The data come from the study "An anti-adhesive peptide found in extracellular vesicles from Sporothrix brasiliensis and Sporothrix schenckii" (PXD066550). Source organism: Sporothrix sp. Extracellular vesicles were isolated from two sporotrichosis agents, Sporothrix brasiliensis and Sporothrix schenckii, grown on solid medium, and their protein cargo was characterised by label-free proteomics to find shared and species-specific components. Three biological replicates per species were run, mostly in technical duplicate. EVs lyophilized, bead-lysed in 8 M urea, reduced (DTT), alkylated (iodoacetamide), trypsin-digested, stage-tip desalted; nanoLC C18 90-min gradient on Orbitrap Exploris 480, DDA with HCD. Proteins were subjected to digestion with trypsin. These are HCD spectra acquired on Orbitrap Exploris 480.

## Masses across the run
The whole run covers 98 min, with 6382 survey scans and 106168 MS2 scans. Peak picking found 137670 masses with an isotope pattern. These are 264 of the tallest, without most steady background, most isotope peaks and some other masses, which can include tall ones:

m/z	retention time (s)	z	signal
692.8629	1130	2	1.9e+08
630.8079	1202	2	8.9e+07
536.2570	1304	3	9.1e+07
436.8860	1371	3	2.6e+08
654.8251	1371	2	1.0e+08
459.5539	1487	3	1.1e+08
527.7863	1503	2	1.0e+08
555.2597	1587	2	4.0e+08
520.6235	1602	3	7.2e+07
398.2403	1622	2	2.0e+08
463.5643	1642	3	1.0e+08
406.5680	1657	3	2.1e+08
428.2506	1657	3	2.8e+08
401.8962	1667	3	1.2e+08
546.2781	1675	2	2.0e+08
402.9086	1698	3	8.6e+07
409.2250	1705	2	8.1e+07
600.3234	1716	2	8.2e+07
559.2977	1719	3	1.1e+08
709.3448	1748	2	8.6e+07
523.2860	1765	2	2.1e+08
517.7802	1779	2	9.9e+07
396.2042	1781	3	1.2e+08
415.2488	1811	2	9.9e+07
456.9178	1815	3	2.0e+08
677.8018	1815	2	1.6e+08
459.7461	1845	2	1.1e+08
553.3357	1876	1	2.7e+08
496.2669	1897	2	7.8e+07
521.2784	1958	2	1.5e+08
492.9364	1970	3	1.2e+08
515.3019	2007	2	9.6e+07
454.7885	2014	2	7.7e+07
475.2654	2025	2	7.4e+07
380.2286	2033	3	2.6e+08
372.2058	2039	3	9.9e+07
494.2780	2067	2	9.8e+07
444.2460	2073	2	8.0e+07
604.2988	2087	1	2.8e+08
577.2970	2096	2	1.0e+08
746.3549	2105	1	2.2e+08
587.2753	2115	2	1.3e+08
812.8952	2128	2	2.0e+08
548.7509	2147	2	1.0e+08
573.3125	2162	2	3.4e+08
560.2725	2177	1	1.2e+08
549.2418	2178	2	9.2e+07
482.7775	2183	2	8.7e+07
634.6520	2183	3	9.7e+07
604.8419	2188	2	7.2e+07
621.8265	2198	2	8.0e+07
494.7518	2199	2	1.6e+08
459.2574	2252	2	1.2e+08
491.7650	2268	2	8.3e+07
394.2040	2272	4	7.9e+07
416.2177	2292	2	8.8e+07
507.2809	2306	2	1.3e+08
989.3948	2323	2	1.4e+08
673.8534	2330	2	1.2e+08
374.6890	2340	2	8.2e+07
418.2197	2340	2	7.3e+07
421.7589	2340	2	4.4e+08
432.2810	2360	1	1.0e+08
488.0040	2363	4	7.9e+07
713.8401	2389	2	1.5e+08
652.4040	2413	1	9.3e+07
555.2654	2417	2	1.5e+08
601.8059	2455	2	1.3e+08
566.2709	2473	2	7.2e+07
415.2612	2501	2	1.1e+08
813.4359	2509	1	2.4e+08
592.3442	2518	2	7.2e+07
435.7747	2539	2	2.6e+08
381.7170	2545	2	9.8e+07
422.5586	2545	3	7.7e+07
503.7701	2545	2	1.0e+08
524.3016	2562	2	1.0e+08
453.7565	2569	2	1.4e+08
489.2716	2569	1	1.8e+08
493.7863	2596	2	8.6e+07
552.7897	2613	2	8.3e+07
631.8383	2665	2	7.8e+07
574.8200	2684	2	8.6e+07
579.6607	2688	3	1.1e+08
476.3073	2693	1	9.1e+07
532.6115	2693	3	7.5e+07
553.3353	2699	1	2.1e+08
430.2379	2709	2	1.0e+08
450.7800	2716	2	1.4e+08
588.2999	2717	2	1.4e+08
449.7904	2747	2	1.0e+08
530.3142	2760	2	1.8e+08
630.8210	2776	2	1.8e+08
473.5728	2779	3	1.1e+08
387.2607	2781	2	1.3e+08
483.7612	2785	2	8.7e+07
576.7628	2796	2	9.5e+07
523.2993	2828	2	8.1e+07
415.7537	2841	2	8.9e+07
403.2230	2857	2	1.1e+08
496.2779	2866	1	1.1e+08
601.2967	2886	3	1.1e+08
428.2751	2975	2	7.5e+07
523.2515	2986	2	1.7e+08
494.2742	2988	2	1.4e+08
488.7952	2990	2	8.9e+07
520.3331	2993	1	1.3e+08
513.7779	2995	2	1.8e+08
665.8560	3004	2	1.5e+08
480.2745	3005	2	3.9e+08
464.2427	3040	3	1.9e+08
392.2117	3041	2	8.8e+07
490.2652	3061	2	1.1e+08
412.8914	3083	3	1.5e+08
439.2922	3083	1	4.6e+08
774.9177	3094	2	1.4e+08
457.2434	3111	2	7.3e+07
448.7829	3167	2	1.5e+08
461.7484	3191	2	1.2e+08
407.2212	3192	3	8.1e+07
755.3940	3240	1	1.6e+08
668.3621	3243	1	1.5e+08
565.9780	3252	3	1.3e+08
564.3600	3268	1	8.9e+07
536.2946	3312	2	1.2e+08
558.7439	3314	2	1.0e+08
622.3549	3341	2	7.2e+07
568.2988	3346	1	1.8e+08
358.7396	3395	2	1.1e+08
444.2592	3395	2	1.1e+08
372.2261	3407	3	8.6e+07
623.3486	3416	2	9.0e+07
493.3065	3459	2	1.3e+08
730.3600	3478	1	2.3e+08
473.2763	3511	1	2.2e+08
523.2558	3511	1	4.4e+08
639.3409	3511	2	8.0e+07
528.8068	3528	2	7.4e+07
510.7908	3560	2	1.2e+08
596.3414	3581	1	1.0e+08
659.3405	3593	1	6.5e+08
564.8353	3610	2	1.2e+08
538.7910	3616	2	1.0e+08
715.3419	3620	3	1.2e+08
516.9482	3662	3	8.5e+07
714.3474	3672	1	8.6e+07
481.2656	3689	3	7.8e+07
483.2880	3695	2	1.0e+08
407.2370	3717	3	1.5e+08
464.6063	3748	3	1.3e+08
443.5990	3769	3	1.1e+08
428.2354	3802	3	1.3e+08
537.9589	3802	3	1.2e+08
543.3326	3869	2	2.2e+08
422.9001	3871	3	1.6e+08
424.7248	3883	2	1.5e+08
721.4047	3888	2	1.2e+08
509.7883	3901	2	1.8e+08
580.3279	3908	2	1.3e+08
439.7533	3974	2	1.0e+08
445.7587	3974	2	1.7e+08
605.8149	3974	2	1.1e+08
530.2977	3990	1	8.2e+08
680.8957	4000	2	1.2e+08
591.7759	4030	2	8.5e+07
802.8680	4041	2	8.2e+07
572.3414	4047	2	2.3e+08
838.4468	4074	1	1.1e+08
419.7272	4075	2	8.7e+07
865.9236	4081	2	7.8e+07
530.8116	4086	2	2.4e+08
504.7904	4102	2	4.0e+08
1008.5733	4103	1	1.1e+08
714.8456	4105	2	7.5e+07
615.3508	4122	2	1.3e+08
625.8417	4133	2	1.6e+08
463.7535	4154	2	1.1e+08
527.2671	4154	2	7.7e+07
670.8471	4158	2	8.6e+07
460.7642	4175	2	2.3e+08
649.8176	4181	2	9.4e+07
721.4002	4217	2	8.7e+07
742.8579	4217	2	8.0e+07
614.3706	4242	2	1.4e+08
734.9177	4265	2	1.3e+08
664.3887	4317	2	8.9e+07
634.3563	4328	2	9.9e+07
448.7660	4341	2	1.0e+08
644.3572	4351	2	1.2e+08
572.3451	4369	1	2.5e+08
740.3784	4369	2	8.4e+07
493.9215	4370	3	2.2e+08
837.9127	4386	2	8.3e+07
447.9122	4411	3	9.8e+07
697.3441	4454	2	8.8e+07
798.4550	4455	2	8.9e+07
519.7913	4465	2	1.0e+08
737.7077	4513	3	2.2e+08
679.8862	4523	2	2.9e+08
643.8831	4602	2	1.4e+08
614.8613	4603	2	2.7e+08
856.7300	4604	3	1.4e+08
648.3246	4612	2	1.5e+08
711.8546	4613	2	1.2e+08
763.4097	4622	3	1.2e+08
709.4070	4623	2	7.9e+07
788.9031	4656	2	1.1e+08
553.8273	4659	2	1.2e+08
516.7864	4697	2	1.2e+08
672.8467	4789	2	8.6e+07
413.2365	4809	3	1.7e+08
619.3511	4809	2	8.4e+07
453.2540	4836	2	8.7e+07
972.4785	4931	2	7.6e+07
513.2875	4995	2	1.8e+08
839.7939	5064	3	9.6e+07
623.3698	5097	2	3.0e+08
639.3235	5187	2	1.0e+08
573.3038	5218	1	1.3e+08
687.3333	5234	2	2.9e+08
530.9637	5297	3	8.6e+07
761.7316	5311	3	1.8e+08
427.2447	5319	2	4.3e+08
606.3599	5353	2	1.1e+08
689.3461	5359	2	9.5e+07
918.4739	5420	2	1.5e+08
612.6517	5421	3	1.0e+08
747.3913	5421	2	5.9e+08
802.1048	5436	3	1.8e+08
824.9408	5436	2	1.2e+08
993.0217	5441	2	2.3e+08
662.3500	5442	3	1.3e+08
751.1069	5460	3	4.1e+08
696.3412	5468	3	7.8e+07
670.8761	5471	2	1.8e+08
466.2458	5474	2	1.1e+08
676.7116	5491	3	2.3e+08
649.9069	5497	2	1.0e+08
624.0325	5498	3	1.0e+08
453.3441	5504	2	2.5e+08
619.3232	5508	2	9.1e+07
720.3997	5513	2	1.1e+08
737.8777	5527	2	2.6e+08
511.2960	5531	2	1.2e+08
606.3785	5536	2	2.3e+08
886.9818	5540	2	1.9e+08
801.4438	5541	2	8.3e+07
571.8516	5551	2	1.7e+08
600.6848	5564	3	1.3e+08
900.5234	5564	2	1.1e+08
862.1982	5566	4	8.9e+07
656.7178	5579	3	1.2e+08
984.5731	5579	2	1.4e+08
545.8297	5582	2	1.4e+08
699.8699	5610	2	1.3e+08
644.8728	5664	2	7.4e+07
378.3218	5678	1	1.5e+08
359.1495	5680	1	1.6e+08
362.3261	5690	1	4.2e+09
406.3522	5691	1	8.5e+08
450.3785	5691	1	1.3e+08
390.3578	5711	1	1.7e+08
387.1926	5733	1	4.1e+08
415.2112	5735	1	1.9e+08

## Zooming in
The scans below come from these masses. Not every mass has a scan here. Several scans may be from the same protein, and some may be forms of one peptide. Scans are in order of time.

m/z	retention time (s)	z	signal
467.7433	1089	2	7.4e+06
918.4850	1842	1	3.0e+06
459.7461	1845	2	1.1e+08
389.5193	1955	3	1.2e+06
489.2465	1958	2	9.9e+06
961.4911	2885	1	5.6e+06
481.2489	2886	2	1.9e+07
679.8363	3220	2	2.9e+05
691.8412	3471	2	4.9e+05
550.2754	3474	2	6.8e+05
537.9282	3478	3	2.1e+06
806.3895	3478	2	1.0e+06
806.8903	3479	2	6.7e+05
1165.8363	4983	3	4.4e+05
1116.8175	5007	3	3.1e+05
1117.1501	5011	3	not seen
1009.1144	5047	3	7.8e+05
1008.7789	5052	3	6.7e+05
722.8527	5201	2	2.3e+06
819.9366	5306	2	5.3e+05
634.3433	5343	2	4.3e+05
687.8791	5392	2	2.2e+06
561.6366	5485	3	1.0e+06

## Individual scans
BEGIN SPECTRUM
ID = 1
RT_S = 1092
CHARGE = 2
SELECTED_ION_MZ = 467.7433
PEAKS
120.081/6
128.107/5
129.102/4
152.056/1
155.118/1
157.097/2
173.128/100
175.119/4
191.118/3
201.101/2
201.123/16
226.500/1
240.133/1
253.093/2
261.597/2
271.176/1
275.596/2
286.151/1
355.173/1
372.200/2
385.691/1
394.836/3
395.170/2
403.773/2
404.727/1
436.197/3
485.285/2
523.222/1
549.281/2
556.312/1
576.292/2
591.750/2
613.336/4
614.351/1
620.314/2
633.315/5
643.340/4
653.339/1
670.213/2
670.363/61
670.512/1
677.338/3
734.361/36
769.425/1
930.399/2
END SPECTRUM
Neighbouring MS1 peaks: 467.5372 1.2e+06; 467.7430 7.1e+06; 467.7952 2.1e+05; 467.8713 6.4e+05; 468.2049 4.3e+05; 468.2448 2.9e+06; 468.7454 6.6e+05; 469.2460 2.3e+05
Peak labels:
175.12: y1+ +R
436.20: y3+ +NM[Oxidation]
549.28: y4+ +I
620.31: y5+ +A
677.34: y6+ +G
734.36: y7+ +G
201.12: b2+ +TV
613.34: b7+
372.20: y3-CH4SO+
485.29: y4-CH4SO+
670.36: y7-CH4SO+
240.13: b3-H2O+
173.13: a2+
129.10: int(VG-CO)
157.10: int(VG)
Suggested sequence: TVGGAINM[Oxidation]R
Reliability: probable, 95%
Source protein: Cell wall protein Ecm33 (ecm33, A0ABP0DTA9, Sporothrix epigloea)

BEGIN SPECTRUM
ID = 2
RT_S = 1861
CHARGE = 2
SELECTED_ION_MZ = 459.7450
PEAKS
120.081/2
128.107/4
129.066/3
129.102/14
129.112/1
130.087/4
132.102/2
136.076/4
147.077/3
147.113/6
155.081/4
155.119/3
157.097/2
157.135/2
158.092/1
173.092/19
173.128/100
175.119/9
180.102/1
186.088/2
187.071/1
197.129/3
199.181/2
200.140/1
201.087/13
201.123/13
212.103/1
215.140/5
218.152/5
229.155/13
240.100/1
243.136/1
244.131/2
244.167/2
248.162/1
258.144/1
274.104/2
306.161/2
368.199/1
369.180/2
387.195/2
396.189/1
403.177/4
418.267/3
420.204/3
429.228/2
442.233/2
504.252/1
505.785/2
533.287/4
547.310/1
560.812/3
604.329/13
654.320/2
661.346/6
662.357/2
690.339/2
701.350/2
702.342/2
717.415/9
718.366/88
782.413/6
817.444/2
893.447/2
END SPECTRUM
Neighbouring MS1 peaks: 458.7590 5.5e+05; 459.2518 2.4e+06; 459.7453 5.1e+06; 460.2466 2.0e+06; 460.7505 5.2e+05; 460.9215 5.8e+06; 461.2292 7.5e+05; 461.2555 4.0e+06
Compared with scan 1, this peptide measures about 16.00 Da lighter. Recurring here: that scan's b2+ and y1+. Shifted by that mass: that scan's y3+ to 420.20, y4+ to 533.29, y5+ to 604.33, y6+ to 661.35, y7+ to 718.37.
Peak labels:
175.12: y1+ +R
306.16: y2+ +M
420.20: y3+ +N
533.29: y4+ +I
604.33: y5+ +A
661.35: y6+ +G
718.37: y7+ +G
817.44: y8+ +V
201.12: b2+ +TV
258.14: b3+ +G
158.09: y1-NH3+
403.18: y3-NH3+
701.35: y7-NH3+
368.20: b5-H2O+
173.13: a2+
129.07: int(GA)
129.10: int(VG-CO)
157.10: int(VG)
186.09: int(GGA)
129.11: immonium R
Suggested sequence: TVGGAINMR
Reliability: secure, 99%
Source protein: Cell wall protein Ecm33 (ecm33, A0ABP0DTA9, Sporothrix epigloea)

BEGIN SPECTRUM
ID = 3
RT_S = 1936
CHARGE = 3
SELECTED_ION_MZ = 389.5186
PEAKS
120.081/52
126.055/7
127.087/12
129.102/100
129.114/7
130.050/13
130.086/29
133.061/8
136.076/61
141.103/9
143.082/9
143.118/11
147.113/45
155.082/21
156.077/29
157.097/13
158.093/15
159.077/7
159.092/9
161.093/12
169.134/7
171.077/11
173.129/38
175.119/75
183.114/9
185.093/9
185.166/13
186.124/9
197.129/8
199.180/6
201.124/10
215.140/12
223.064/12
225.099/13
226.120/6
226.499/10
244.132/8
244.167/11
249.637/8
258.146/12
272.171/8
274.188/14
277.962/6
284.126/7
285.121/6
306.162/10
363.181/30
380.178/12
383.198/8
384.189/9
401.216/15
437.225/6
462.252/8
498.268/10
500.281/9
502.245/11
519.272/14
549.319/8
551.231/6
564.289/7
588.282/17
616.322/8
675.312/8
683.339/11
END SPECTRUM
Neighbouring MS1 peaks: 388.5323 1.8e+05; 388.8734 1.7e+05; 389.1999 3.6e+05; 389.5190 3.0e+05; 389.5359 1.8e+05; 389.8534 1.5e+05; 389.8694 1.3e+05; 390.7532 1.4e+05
Peak labels:
175.12: y1+ +R
306.16: y2+ +M
363.18: y3+ +G
462.25: y4+ +V
519.27: y5+ +G
616.32: y6+ +P
502.25: y9++ +SHY
551.23: b4+
158.09: y1-NH3+
129.11: immonium R
136.08: immonium Y
Suggested sequence: YSHYPGVGMR
Reliability: secure, 99%
Source protein: Pyruvate decarboxylase (SEUCBS140593_009276, A0ABP0CTQ1, Sporothrix eucalyptigena)

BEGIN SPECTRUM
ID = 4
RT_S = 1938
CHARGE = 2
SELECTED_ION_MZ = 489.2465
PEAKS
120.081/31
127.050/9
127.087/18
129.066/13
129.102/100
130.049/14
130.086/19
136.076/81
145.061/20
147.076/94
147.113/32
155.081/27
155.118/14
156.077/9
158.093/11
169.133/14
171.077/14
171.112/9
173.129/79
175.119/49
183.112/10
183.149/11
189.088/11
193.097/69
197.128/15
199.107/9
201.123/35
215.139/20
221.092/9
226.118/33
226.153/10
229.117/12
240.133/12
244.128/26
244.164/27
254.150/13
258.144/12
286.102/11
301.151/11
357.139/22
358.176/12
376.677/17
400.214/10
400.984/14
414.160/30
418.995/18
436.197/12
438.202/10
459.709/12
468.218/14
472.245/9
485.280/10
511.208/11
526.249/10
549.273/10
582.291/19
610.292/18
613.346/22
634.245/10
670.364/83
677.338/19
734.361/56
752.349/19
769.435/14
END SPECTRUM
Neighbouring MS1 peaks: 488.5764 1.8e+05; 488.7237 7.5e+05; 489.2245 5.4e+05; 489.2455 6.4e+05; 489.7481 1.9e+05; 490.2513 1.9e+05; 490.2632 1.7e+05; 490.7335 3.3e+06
Compared with scan 1, the neutral mass is about 43.01 Da heavier. Recurring here: that scan's y1+, y3+, y6+ and y7+. Shifted by that mass: scan 1's b2+ to 244.13.
Peak labels:
175.12: y1+ +R
436.20: y3+ +NM[Oxidation]
677.34: y6+ +GAI
734.36: y7+ +G
145.06: b1+ +[Carbamyl]-T
244.13: b2+ +V
301.15: b3+ +G
358.18: b4+ +G
158.09: y1-NH3+
485.28: y4-CH4SO+
613.35: y6-CH4SO+
670.36: y7-CH4SO+
769.44: y8-CH4SO+
226.12: b2-H2O+
Suggested sequence: [Carbamyl]-TVGGAINM[Oxidation]R
Reliability: probable, 85%
Source protein: Cell wall protein Ecm33 (ecm33, A0ABP0DTA9, Sporothrix epigloea)

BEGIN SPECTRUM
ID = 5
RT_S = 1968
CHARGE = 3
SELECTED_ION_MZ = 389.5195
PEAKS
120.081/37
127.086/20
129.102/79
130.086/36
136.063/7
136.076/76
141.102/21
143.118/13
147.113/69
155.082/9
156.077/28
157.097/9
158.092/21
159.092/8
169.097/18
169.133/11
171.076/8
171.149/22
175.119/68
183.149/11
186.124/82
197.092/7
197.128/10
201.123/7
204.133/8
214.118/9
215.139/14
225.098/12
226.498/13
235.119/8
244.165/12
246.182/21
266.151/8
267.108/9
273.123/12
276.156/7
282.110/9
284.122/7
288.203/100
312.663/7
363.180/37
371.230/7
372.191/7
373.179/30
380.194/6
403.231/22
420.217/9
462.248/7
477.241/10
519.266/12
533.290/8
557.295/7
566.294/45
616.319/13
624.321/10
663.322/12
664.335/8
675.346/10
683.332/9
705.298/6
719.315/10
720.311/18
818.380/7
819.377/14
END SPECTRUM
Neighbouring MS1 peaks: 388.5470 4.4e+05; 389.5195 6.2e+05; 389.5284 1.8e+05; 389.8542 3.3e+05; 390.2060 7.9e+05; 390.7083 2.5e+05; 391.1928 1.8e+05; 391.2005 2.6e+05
Same precursor as scan 3. Shared peaks include that scan's y1+, y3+, y4+, y5+ and y6+.
Peak labels:
175.12: y1+ +R
363.18: y3+ +GM
462.25: y4+ +V
519.27: y5+ +G
616.32: y6+ +P
705.30: b6+
158.09: y1-NH3+
267.11: b4-H2O++
136.08: immonium Y
Suggested sequence: YSHYPGVGMR
Reliability: secure, 99%
Source protein: Pyruvate decarboxylase (SEUCBS140593_009276, A0ABP0CTQ1, Sporothrix eucalyptigena)

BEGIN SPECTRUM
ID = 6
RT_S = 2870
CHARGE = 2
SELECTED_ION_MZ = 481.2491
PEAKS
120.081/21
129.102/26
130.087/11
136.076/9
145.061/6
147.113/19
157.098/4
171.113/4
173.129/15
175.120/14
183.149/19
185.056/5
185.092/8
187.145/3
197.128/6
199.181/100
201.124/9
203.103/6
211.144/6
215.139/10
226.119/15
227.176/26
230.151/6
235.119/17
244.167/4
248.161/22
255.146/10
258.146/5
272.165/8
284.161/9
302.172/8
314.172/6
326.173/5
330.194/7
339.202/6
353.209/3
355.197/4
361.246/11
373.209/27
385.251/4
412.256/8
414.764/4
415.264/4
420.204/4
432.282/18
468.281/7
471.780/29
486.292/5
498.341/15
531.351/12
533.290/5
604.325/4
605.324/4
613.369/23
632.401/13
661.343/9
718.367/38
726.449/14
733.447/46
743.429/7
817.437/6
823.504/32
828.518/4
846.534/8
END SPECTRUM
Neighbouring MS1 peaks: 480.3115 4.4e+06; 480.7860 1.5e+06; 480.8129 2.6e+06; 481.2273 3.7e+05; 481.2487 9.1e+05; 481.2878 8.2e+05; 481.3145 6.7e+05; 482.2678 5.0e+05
Peak labels:
175.12: y1+ +R
420.20: y3+ +NM
533.29: y4+ +I
604.33: y5+ +A
661.34: y6+ +G
718.37: y7+ +G
817.44: y8+ +V
145.06: b1+ +[Carbamyl]-T
226.12: b2-H2O+
Suggested sequence: [Carbamyl]-TVGGAINMR
Reliability: uncertain, 40%
Source protein: Cell wall protein Ecm33 (ecm33, A0ABP0DTA9, Sporothrix epigloea), if the peptide is right

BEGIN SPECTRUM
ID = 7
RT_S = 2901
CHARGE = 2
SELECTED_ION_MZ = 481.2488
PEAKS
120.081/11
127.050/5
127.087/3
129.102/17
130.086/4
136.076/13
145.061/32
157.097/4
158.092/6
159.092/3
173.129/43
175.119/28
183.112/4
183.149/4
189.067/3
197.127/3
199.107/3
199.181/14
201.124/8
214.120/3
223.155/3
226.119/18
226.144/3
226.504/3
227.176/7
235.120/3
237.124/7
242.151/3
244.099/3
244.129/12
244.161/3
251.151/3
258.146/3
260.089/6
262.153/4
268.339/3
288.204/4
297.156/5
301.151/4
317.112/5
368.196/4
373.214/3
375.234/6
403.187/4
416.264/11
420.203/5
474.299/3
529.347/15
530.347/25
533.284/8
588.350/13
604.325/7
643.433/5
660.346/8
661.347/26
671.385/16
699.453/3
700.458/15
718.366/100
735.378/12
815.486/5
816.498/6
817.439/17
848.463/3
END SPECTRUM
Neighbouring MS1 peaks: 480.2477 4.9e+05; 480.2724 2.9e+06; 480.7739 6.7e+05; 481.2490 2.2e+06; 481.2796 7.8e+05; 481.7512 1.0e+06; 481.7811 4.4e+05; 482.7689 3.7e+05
Against scan 4, the neutral mass is about 16.00 Da lighter. Recurring here: that scan's b1+, b2+, b3+ and y1+. Moved by the same mass: scan 4's y3+ to 420.20, y6+ to 661.35, y7+ to 718.37.
Peak labels:
175.12: y1+ +R
420.20: y3+ +NM
533.28: y4+ +I
604.33: y5+ +A
661.35: y6+ +G
718.37: y7+ +G
817.44: y8+ +V
145.06: b1+ +[Carbamyl]-T
244.13: b2+ +V
301.15: b3+ +G
158.09: y1-NH3+
226.12: b2-H2O+
129.10: int(VG-CO)
157.10: int(VG)
214.12: int(VGG)
242.15: int(GAI)
Suggested sequence: [Carbamyl]-TVGGAINMR
Reliability: probable, 85%
Source protein: Cell wall protein Ecm33 (ecm33, A0ABP0DTA9, Sporothrix epigloea)

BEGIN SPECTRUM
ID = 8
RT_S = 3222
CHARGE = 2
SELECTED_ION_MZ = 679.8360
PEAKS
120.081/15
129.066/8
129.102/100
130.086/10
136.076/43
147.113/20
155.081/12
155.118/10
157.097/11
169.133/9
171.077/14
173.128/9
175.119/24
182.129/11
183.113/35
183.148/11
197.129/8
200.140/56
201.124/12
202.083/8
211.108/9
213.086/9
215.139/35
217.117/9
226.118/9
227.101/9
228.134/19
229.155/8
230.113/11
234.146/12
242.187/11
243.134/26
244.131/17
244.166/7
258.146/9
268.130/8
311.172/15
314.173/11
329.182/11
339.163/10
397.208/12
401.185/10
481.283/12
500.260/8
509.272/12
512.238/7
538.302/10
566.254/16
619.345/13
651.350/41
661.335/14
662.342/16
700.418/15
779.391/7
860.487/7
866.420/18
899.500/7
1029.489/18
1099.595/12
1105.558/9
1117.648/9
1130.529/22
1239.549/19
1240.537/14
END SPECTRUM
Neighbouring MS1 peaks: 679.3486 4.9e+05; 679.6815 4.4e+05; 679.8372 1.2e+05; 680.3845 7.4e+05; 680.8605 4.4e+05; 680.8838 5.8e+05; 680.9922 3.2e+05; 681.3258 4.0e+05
Peak labels:
175.12: y1+ +R
779.39: y6+
866.42: y7+ +S
1029.49: y8+ +Y
1130.53: y9+ +T
228.13: b2+ +NL
329.18: b3+ +T
211.11: b2-NH3+
311.17: b3-H2O+
200.14: a2+
136.08: immonium Y
Suggested sequence: NLTYSC[Carbamidomethyl]PIYAR isolated at M+1
Reliability: secure, 99%
Source protein: DNA-directed RNA polymerase subunit beta (RPB2, A0ABP0CDW5, Sporothrix eucalyptigena)

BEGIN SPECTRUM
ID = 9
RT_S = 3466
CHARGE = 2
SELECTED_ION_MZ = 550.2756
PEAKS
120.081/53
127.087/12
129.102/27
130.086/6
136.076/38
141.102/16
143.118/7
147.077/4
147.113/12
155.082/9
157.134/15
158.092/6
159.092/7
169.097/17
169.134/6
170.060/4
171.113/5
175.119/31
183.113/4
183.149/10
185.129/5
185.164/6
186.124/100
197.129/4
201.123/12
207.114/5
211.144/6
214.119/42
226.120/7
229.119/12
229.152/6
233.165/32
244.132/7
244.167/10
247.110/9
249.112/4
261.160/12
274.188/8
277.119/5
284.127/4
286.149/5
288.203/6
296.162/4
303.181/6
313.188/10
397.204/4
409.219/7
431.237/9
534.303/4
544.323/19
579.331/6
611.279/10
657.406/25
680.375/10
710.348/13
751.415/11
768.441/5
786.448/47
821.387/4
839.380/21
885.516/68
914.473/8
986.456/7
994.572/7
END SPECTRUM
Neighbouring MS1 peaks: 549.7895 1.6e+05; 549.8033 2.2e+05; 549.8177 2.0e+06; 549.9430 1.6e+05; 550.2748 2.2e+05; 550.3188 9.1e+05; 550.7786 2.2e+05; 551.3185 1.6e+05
Peak labels:
175.12: y1+ +R
409.22: y3+ +AY
611.28: y5+ +SD
710.35: y6+ +V
986.46: y8+ +FE
261.16: b2+ +LF
158.09: y1-NH3+
821.39: y7-H2O+
233.17: a2+
120.08: immonium F
136.08: immonium Y
Suggested sequence: LFEVSDAYR
Reliability: secure, 99%
Source protein: DNA-directed RNA polymerase subunit beta (RPB2, A0ABP0CDW5, Sporothrix eucalyptigena)

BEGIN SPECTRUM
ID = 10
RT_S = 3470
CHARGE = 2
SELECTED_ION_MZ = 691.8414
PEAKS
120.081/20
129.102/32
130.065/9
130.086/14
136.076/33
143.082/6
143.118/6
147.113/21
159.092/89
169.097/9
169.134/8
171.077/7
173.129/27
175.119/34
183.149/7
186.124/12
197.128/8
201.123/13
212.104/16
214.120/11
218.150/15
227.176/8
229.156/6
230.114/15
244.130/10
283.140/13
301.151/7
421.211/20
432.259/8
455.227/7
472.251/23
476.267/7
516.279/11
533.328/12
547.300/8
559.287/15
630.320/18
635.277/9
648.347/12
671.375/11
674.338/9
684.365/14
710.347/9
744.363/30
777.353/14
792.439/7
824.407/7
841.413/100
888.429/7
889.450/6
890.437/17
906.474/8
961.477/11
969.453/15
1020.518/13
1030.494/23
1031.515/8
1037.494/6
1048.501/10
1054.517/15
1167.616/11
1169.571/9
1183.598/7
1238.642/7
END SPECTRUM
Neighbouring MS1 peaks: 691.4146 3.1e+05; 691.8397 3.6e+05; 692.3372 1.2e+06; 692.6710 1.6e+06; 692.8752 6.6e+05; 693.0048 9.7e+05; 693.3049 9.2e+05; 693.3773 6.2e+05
Peak labels:
175.12: y1+ +R
432.26: y4+ +AVS
710.35: y6+ +YD
969.45: y8+ +QM
1169.57: y10+ +SL
214.12: b2+ +VN
301.15: b3+ +S
283.14: b3-H2O+
186.12: a2+
136.08: immonium Y
Suggested sequence: VNSLQMYDAVSR
Reliability: favoured, 80%
Source protein: Mannose-1-phosphate guanyltransferase (GCD6, A0ABP0CJ32, Sporothrix eucalyptigena), if the peptide is right

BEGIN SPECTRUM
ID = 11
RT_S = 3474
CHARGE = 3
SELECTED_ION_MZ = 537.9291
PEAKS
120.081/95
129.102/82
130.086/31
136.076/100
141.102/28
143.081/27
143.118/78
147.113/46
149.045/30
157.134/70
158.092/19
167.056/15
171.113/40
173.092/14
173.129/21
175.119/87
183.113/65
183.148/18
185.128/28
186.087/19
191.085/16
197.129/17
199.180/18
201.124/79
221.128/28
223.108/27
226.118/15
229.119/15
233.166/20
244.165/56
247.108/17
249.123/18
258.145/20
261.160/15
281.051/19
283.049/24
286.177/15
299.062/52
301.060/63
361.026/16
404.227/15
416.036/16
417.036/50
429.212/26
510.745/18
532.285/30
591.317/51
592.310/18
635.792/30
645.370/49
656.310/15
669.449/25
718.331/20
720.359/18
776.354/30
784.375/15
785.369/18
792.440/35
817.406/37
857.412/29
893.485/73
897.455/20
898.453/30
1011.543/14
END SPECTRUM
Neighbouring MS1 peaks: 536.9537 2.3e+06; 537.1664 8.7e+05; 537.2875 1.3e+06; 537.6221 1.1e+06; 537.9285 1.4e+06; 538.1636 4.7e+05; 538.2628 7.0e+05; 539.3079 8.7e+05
Peak labels:
147.11: y1+ +K
591.32: y5+
720.36: y6+ +E
857.41: y7+ +H
429.21: y7++
510.75: y8++ +Y
635.79: y10++ +SY
229.12: b2+ +EV
129.10: y1-H2O+
130.09: y1-NH3+
258.15: y2-H2O+
201.12: a2+
120.08: immonium F
136.08: immonium Y
Suggested sequence: EVLSYYHEPAFEK
Reliability: secure, 99%
Source protein: Mitochondrial import inner membrane translocase subunit TIM50 (TIM50, A0ABP0DRW0, Sporothrix epigloea)

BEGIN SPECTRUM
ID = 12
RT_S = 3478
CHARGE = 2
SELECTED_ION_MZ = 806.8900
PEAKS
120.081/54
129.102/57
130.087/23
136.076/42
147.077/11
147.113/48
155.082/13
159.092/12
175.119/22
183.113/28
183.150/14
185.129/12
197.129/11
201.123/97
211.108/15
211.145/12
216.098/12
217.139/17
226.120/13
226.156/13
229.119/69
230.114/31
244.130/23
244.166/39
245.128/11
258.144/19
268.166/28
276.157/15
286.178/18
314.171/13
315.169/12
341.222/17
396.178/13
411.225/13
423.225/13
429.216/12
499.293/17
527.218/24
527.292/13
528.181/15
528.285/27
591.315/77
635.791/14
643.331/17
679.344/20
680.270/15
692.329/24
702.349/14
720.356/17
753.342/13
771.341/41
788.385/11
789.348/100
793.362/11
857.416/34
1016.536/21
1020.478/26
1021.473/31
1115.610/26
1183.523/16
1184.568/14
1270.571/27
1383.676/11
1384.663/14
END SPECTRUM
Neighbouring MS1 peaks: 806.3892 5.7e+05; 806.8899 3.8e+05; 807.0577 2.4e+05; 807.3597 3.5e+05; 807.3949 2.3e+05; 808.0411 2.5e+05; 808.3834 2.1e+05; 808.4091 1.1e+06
Peak labels:
147.11: y1+ +K
276.16: y2+ +E
423.23: y3+ +F
591.32: y5+ +PA
720.36: y6+ +E
857.42: y7+ +H
429.22: y7++
1020.48: y8+ +Y
1270.57: y10+ +SY
635.79: y10++
1383.68: y11+ +L
692.33: y11++
229.12: b2+ +EV
1021.47: b8+
129.10: y1-H2O+
130.09: y1-NH3+
258.14: y2-H2O+
702.35: y6-H2O+
211.11: b2-H2O+
411.23: b4-H2O+
201.12: a2+
120.08: immonium F
136.08: immonium Y
Suggested sequence: EVLSYYHEPAFEK isolated at M+1
Reliability: secure, 99%
Source protein: Mitochondrial import inner membrane translocase subunit TIM50 (TIM50, A0ABP0DRW0, Sporothrix epigloea)

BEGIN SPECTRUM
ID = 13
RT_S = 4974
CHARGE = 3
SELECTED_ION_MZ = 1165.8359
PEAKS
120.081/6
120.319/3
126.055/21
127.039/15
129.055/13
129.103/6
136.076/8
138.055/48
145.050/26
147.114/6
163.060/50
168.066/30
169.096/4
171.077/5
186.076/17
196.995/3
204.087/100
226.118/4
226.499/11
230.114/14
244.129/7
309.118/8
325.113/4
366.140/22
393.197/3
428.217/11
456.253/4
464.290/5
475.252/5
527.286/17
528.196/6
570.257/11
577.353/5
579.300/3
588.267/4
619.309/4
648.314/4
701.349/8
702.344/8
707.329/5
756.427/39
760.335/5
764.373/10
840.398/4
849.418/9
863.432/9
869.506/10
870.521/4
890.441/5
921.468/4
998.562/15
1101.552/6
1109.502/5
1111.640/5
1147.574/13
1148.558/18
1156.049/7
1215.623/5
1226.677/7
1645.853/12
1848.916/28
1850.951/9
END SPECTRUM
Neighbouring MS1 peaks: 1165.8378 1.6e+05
Peak labels:
147.11: y1+ +K
475.25: y4+ +NDV
756.43: y7+ +PAL
869.51: y8+ +L
998.56: y9+ +E
1111.64: y10+ +I
1226.68: y11+ +D
890.44: b8+
129.10: y1-H2O+
138.06: HexNAc fragment oxonium
168.07: HexNAc-2H2O oxonium
186.08: HexNAc-H2O oxonium
204.09: HexNAc oxonium
366.14: HexHexNAc oxonium
528.20: Hex2HexNAc oxonium
1645.85: Y0+
1848.92: Y1+
169.10: int(PA)
120.08: immonium F
Suggested sequence: GNFTDIELPALNDVK carrying about 1849 Da of N-glycan of unsettled composition, taking the precursor as the M+1 isotope peak
Reliability: probable, 90%
Source protein: Cell wall protein Ecm33 (ecm33, A0ABP0DTA9, Sporothrix epigloea)

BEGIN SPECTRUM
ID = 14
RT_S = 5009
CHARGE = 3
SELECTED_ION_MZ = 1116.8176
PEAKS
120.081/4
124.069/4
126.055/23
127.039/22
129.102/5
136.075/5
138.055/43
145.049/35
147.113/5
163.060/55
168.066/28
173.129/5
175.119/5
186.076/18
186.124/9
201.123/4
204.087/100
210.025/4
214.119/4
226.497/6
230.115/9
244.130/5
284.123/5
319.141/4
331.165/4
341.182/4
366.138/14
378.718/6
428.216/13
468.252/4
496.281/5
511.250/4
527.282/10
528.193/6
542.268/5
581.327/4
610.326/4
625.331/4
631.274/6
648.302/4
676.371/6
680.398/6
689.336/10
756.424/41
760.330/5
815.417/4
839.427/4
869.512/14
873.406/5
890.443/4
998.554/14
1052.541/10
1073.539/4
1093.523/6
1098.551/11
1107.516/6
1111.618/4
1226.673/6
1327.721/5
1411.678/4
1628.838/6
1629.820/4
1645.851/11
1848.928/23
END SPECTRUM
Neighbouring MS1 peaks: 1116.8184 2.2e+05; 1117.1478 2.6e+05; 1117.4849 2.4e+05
Peak labels:
147.11: y1+ +K
756.42: y7+
378.72: y7++
869.51: y8+ +L
998.55: y9+ +E
1226.67: y11+ +DI
1327.72: y12+ +T
319.14: b3+ +GNF
648.30: b6+ +TDI
129.10: y1-H2O+
631.27: b6-NH3+
873.41: b8-NH3+
138.06: HexNAc fragment oxonium
168.07: HexNAc-2H2O oxonium
186.08: HexNAc-H2O oxonium
204.09: HexNAc oxonium
366.14: HexHexNAc oxonium
528.19: Hex2HexNAc oxonium
1645.85: Y0+
1848.93: Y1+
511.25: int(PALND)
120.08: immonium F
Suggested sequence: GN[Glycan:HexNAc2Hex8]FTDIELPALNDVK
Reliability: probable, 90%
Source protein: Cell wall protein Ecm33 (ecm33, A0ABP0DTA9, Sporothrix epigloea)

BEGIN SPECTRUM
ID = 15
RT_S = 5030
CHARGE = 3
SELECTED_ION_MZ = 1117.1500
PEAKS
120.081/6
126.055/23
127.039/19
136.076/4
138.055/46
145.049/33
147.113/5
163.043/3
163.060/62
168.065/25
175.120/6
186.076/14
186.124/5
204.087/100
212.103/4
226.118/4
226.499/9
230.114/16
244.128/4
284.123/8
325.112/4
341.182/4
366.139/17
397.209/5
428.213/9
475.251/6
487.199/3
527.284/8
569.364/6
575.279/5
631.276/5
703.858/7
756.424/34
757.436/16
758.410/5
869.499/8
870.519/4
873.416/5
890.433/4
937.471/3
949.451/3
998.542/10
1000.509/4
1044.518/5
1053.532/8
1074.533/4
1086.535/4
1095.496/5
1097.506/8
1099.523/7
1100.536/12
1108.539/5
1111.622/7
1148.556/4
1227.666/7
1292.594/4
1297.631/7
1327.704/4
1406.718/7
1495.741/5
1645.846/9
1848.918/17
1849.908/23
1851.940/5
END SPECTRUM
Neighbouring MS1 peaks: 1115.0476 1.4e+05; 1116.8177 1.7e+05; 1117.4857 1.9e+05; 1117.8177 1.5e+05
Peak labels:
147.11: y1+ +K
475.25: y4+ +NDV
756.42: y7+ +PAL
869.50: y8+ +L
998.54: y9+ +E
1111.62: y10+ +I
1327.70: y12+ +TD
890.43: b8+
631.28: b6-NH3+
873.42: b8-NH3+
138.06: HexNAc fragment oxonium
168.07: HexNAc-2H2O oxonium
186.08: HexNAc-H2O oxonium
204.09: HexNAc oxonium
366.14: HexHexNAc oxonium
1645.85: Y0+
1848.92: Y1+
120.08: immonium F
1849.91: Y1+ isotope
Suggested sequence: GN[Glycan:HexNAc2Hex8]FTDIELPALNDVK isolated at M+1
Reliability: probable, 90%
Source protein: Cell wall protein Ecm33 (ecm33, A0ABP0DTA9, Sporothrix epigloea)

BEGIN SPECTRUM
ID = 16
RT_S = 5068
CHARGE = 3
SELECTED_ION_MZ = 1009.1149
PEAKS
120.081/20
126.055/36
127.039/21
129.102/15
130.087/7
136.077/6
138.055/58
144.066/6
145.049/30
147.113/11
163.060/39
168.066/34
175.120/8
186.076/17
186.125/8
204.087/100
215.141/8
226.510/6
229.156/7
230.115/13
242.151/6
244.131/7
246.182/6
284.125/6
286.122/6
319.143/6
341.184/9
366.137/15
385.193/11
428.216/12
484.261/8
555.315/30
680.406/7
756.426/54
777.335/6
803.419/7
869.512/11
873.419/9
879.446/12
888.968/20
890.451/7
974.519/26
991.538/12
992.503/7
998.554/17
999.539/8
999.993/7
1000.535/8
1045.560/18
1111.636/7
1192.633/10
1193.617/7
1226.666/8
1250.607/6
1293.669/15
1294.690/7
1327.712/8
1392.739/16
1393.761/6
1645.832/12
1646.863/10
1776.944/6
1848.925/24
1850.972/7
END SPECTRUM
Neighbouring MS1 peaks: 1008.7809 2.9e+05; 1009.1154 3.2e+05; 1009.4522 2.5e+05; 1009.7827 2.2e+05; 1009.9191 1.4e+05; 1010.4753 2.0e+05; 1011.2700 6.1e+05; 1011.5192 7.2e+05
Peak labels:
147.11: y1+ +K
246.18: y2+ +V
756.43: y7+
869.51: y8+ +L
998.55: y9+ +E
1111.64: y10+ +I
1226.67: y11+ +D
1327.71: y12+ +T
319.14: b3+ +GNF
129.10: y1-H2O+
130.09: y1-NH3+
229.16: y2-NH3+
138.06: HexNAc fragment oxonium
144.07: HexNAc fragment oxonium
168.07: HexNAc-2H2O oxonium
186.08: HexNAc-H2O oxonium
204.09: HexNAc oxonium
366.14: HexHexNAc oxonium
1645.83: Y0+
1848.93: Y1+
120.08: immonium F
Suggested sequence: GN[Glycan:HexNAc2Hex6]FTDIELPALNDVK isolated at M+1
Reliability: probable, 90%
Source protein: Cell wall protein Ecm33 (ecm33, A0ABP0DTA9, Sporothrix epigloea)

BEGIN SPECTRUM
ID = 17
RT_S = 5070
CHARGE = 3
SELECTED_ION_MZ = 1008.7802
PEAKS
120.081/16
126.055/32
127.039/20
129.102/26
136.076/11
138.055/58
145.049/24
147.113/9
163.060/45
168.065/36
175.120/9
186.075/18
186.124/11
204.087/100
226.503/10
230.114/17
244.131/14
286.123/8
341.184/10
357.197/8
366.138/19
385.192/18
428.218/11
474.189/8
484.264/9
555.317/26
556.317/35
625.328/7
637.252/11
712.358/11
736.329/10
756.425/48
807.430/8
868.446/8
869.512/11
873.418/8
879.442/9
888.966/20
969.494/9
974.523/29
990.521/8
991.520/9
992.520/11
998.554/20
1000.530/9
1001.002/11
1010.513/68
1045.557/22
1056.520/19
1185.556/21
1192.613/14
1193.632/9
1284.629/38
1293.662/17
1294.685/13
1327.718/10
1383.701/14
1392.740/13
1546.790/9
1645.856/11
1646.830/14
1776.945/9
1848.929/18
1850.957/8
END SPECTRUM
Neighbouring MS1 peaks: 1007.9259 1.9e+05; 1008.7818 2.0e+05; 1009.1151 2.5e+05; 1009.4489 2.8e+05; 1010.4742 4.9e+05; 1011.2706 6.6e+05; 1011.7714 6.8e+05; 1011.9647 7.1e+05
Peak labels:
147.11: y1+ +K
756.43: y7+
869.51: y8+ +L
998.55: y9+ +E
556.32: y10++ +I
1327.72: y12+ +TD
129.10: y1-H2O+
138.06: HexNAc fragment oxonium
168.07: HexNAc-2H2O oxonium
186.08: HexNAc-H2O oxonium
204.09: HexNAc oxonium
366.14: HexHexNAc oxonium
1645.86: Y0+
1848.93: Y1+
120.08: immonium F
Suggested sequence: GN[Glycan:HexNAc2Hex6]FTDIELPALNDVK
Reliability: probable, 90%
Source protein: Cell wall protein Ecm33 (ecm33, A0ABP0DTA9, Sporothrix epigloea)

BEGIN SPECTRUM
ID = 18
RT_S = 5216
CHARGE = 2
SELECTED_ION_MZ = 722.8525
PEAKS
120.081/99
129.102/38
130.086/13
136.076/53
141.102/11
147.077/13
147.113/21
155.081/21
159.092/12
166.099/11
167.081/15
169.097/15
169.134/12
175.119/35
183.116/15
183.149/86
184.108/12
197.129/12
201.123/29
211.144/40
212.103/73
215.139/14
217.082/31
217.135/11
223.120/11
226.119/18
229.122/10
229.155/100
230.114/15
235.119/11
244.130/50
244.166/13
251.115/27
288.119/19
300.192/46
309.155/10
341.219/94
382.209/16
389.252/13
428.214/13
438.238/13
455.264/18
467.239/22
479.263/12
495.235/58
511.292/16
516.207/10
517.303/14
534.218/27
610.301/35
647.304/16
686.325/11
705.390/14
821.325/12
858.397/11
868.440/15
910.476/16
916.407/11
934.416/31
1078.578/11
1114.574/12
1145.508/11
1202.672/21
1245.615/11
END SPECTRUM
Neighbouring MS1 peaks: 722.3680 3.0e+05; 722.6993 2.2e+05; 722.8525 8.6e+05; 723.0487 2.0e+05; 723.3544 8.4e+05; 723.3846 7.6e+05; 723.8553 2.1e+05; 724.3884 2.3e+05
Peak labels:
175.12: y1+ +R
382.21: y6++
910.48: y7+ +F
1114.57: y9+ +GF
1245.62: y10+ +M
120.08: immonium F
136.08: immonium Y
Suggested sequence: QAMGFFLTNYPR
Reliability: uncertain, 60%
Source protein: DNA-directed RNA polymerase subunit beta (RPB2, A0ABP0CDW5, Sporothrix eucalyptigena), if the peptide is right

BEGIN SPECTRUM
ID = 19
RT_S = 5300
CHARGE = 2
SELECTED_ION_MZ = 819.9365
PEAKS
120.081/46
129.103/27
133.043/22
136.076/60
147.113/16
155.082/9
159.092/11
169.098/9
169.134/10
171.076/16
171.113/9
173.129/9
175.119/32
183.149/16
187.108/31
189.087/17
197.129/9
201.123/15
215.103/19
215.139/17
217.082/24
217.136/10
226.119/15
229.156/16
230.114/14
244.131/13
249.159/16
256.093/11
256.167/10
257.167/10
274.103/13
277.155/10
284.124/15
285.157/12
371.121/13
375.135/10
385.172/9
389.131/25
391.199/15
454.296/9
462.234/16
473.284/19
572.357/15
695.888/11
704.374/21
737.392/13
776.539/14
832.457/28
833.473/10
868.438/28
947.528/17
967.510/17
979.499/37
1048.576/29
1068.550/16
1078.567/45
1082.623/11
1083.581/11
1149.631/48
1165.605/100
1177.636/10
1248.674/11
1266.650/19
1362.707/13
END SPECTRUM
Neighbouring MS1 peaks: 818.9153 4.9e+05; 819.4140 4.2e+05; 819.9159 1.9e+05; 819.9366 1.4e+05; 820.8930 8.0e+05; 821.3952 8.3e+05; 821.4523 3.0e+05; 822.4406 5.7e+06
Peak labels:
175.12: y1+ +R
704.37: y6+
979.50: y9+ +FGA
1078.57: y10+ +V
1177.64: y11+ +V
1248.67: y12+ +A
1362.71: y13+ +N
277.16: b2+ +YI
391.20: b3+ +N
462.23: b4+ +A
1266.65: b12+
249.16: a2+
226.12: int(GAP)
285.16: int(NAV)
120.08: immonium F
136.08: immonium Y
Suggested sequence: YINAVVFGAPFSPTR
Reliability: secure, 99%
Source protein: ethanolamine-phosphate cytidylyltransferase (MUQ1, A0ABP0C517, Sporothrix eucalyptigena)
Probable second peptide in the scan: DTGDVTTDFLVQVAR/2 at m/z 818.91, with b2+ 217.08, b3+ 274.10, b4+ 389.13, y4+ 473.28, y8+ 947.53, y9+ 1048.58, y10+ 1149.63

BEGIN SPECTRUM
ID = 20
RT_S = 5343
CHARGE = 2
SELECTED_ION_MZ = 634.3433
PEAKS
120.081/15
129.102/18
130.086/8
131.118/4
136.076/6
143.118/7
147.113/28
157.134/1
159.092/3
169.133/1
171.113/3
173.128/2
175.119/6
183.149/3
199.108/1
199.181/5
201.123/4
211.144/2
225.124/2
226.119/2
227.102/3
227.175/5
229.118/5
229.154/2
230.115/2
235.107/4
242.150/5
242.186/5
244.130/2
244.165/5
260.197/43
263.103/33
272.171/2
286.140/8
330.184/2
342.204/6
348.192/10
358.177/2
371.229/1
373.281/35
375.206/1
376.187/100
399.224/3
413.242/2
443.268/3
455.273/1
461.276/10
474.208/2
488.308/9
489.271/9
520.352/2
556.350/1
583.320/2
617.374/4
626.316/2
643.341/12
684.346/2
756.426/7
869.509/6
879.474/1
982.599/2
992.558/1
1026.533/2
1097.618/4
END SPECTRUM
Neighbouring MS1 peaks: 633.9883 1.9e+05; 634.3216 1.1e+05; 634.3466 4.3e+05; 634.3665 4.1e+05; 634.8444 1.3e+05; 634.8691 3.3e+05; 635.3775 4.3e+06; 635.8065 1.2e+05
Peak labels:
147.11: y1+ +K
244.17: y2+ +P
375.21: y3+ +M
1026.53: y8+
242.15: b2+ +LQ
129.10: y1-H2O+
130.09: y1-NH3+
358.18: y3-NH3+
225.12: b2-NH3+
120.08: immonium F
136.08: immonium Y
Suggested sequence: LQFVELYMPK
Reliability: secure, 99%
Source protein: Pyruvate decarboxylase (SEUCBS140593_009276, A0ABP0CTQ1, Sporothrix eucalyptigena)

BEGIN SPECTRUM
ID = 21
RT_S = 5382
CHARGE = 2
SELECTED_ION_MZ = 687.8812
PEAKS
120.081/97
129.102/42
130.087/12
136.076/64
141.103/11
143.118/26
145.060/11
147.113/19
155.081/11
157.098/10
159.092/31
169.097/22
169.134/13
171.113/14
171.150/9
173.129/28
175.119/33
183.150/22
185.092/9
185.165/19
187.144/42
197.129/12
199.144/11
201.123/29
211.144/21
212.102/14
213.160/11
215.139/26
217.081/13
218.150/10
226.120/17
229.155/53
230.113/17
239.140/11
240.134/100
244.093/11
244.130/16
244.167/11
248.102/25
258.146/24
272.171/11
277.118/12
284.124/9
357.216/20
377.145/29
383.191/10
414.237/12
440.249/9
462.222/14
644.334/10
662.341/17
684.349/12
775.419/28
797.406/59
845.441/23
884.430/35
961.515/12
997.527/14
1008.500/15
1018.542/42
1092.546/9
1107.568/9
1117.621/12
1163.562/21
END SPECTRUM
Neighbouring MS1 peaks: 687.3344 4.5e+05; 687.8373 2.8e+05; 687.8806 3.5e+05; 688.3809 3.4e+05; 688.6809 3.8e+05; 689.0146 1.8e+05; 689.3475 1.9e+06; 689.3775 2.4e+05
Peak labels:
147.11: y1+ +K
961.52: y7+
1018.54: y8+ +G
1117.62: y9+ +V
145.06: b1+ +[Carbamyl]-T
258.15: b2+ +L
357.22: b3+ +V
414.24: b4+ +G
129.10: y1-H2O+
130.09: y1-NH3+
240.13: b2-H2O+
684.35: b6-NH3+
Suggested sequence: [Carbamyl]-TLVGMRIREEK
Reliability: probable, 90%
Source protein: Mannose-1-phosphate guanyltransferase (GCD6, A0ABP0CJ32, Sporothrix eucalyptigena)

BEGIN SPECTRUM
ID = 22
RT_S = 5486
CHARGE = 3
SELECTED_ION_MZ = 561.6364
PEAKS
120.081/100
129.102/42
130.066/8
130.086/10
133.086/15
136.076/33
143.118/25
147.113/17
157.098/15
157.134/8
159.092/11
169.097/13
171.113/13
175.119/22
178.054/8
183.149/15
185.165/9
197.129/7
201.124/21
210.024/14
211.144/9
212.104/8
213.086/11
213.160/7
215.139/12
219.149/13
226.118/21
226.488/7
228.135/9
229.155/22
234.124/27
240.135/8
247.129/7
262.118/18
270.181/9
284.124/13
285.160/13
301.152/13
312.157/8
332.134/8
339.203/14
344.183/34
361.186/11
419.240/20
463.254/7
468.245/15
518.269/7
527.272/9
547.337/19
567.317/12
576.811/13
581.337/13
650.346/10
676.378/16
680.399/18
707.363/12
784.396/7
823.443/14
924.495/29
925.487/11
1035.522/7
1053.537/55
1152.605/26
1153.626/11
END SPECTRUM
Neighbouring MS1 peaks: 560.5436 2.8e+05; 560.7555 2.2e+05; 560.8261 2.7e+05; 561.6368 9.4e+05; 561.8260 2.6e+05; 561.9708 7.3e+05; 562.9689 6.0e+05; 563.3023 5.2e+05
Peak labels:
175.12: y1+ +R
419.24: y3+ +PF
547.34: y4+ +K
676.38: y5+ +E
823.44: y6+ +F
924.50: y7+ +T
1053.54: y8+ +E
527.27: y8++
1152.61: y9+ +V
576.81: y9++
650.35: y10++ +F
707.36: y11++ +N
157.10: b2+ +VG
270.18: b3+ +I
1035.52: y8-H2O+
518.27: y8-H2O++
129.10: a2+
143.12: int(GI-CO)
171.11: int(GI)
228.14: int(IN)
234.12: int(NF-CO)
262.12: int(NF)
361.19: int(NFV)
120.08: immonium F
Suggested sequence: VGINFVETFEKPFR
Reliability: secure, 99%
Source protein: DNA-directed RNA polymerase subunit beta (RPB2, A0ABP0CDW5, Sporothrix eucalyptigena)

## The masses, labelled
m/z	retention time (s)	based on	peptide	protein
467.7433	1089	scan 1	TVGGAINM[Oxidation]R	ecm33
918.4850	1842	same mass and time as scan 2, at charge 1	TVGGAINMR	ecm33
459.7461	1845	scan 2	TVGGAINMR	ecm33
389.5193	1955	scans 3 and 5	YSHYPGVGMR	Pyruvate decarboxylase (A0ABP0CTQ1)
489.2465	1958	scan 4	[Carbamyl]-TVGGAINM[Oxidation]R	ecm33
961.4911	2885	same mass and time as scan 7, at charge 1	[Carbamyl]-TVGGAINMR	ecm33
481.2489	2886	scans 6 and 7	[Carbamyl]-TVGGAINMR	ecm33
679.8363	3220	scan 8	NLTYSC[Carbamidomethyl]PIYAR isolated at M+1	RPB2
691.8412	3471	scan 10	VNSLQMYDAVSR (uncertain)	GCD6, if the peptide is right
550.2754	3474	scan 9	LFEVSDAYR	RPB2
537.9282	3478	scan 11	EVLSYYHEPAFEK	TIM50
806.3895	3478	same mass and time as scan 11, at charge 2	EVLSYYHEPAFEK	TIM50
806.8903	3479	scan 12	EVLSYYHEPAFEK isolated at M+1	TIM50
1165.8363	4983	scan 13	GNFTDIELPALNDVK plus an N-glycan near 1849 Da; its composition is open, taking the precursor as the M+1 isotope peak	ecm33
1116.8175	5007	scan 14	GN[Glycan:HexNAc2Hex8]FTDIELPALNDVK	ecm33
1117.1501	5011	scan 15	GN[Glycan:HexNAc2Hex8]FTDIELPALNDVK isolated at M+1	ecm33
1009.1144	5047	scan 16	GN[Glycan:HexNAc2Hex6]FTDIELPALNDVK isolated at M+1	ecm33
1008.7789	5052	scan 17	GN[Glycan:HexNAc2Hex6]FTDIELPALNDVK	ecm33
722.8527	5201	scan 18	QAMGFFLTNYPR (uncertain)	RPB2, if the peptide is right
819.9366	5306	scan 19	YINAVVFGAPFSPTR	MUQ1
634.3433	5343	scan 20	LQFVELYMPK	Pyruvate decarboxylase (A0ABP0CTQ1)
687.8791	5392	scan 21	[Carbamyl]-TLVGMRIREEK	GCD6
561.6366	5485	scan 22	VGINFVETFEKPFR	RPB2

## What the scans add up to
- Scans 1, 2, 4, 7, 13, 14, 15, 16 and 17: 2 peptides of Cell wall protein Ecm33 (ecm33, A0ABP0DTA9, Sporothrix epigloea). These scans cover residues 293-316 of its 416 residues. Scan 6 may belong here too.
- Scans 3, 5 and 20: 2 peptides of Pyruvate decarboxylase (SEUCBS140593_009276, A0ABP0CTQ1, Sporothrix eucalyptigena). These scans cover residues 331-340 and 546-555 of its 577 residues.
- Scans 8, 9 and 22: 3 peptides of DNA-directed RNA polymerase subunit beta (RPB2, A0ABP0CDW5, Sporothrix eucalyptigena). These scans cover residues 122-132, 906-919 and 1191-1199 of its 1266 residues. Scan 18 may belong here too.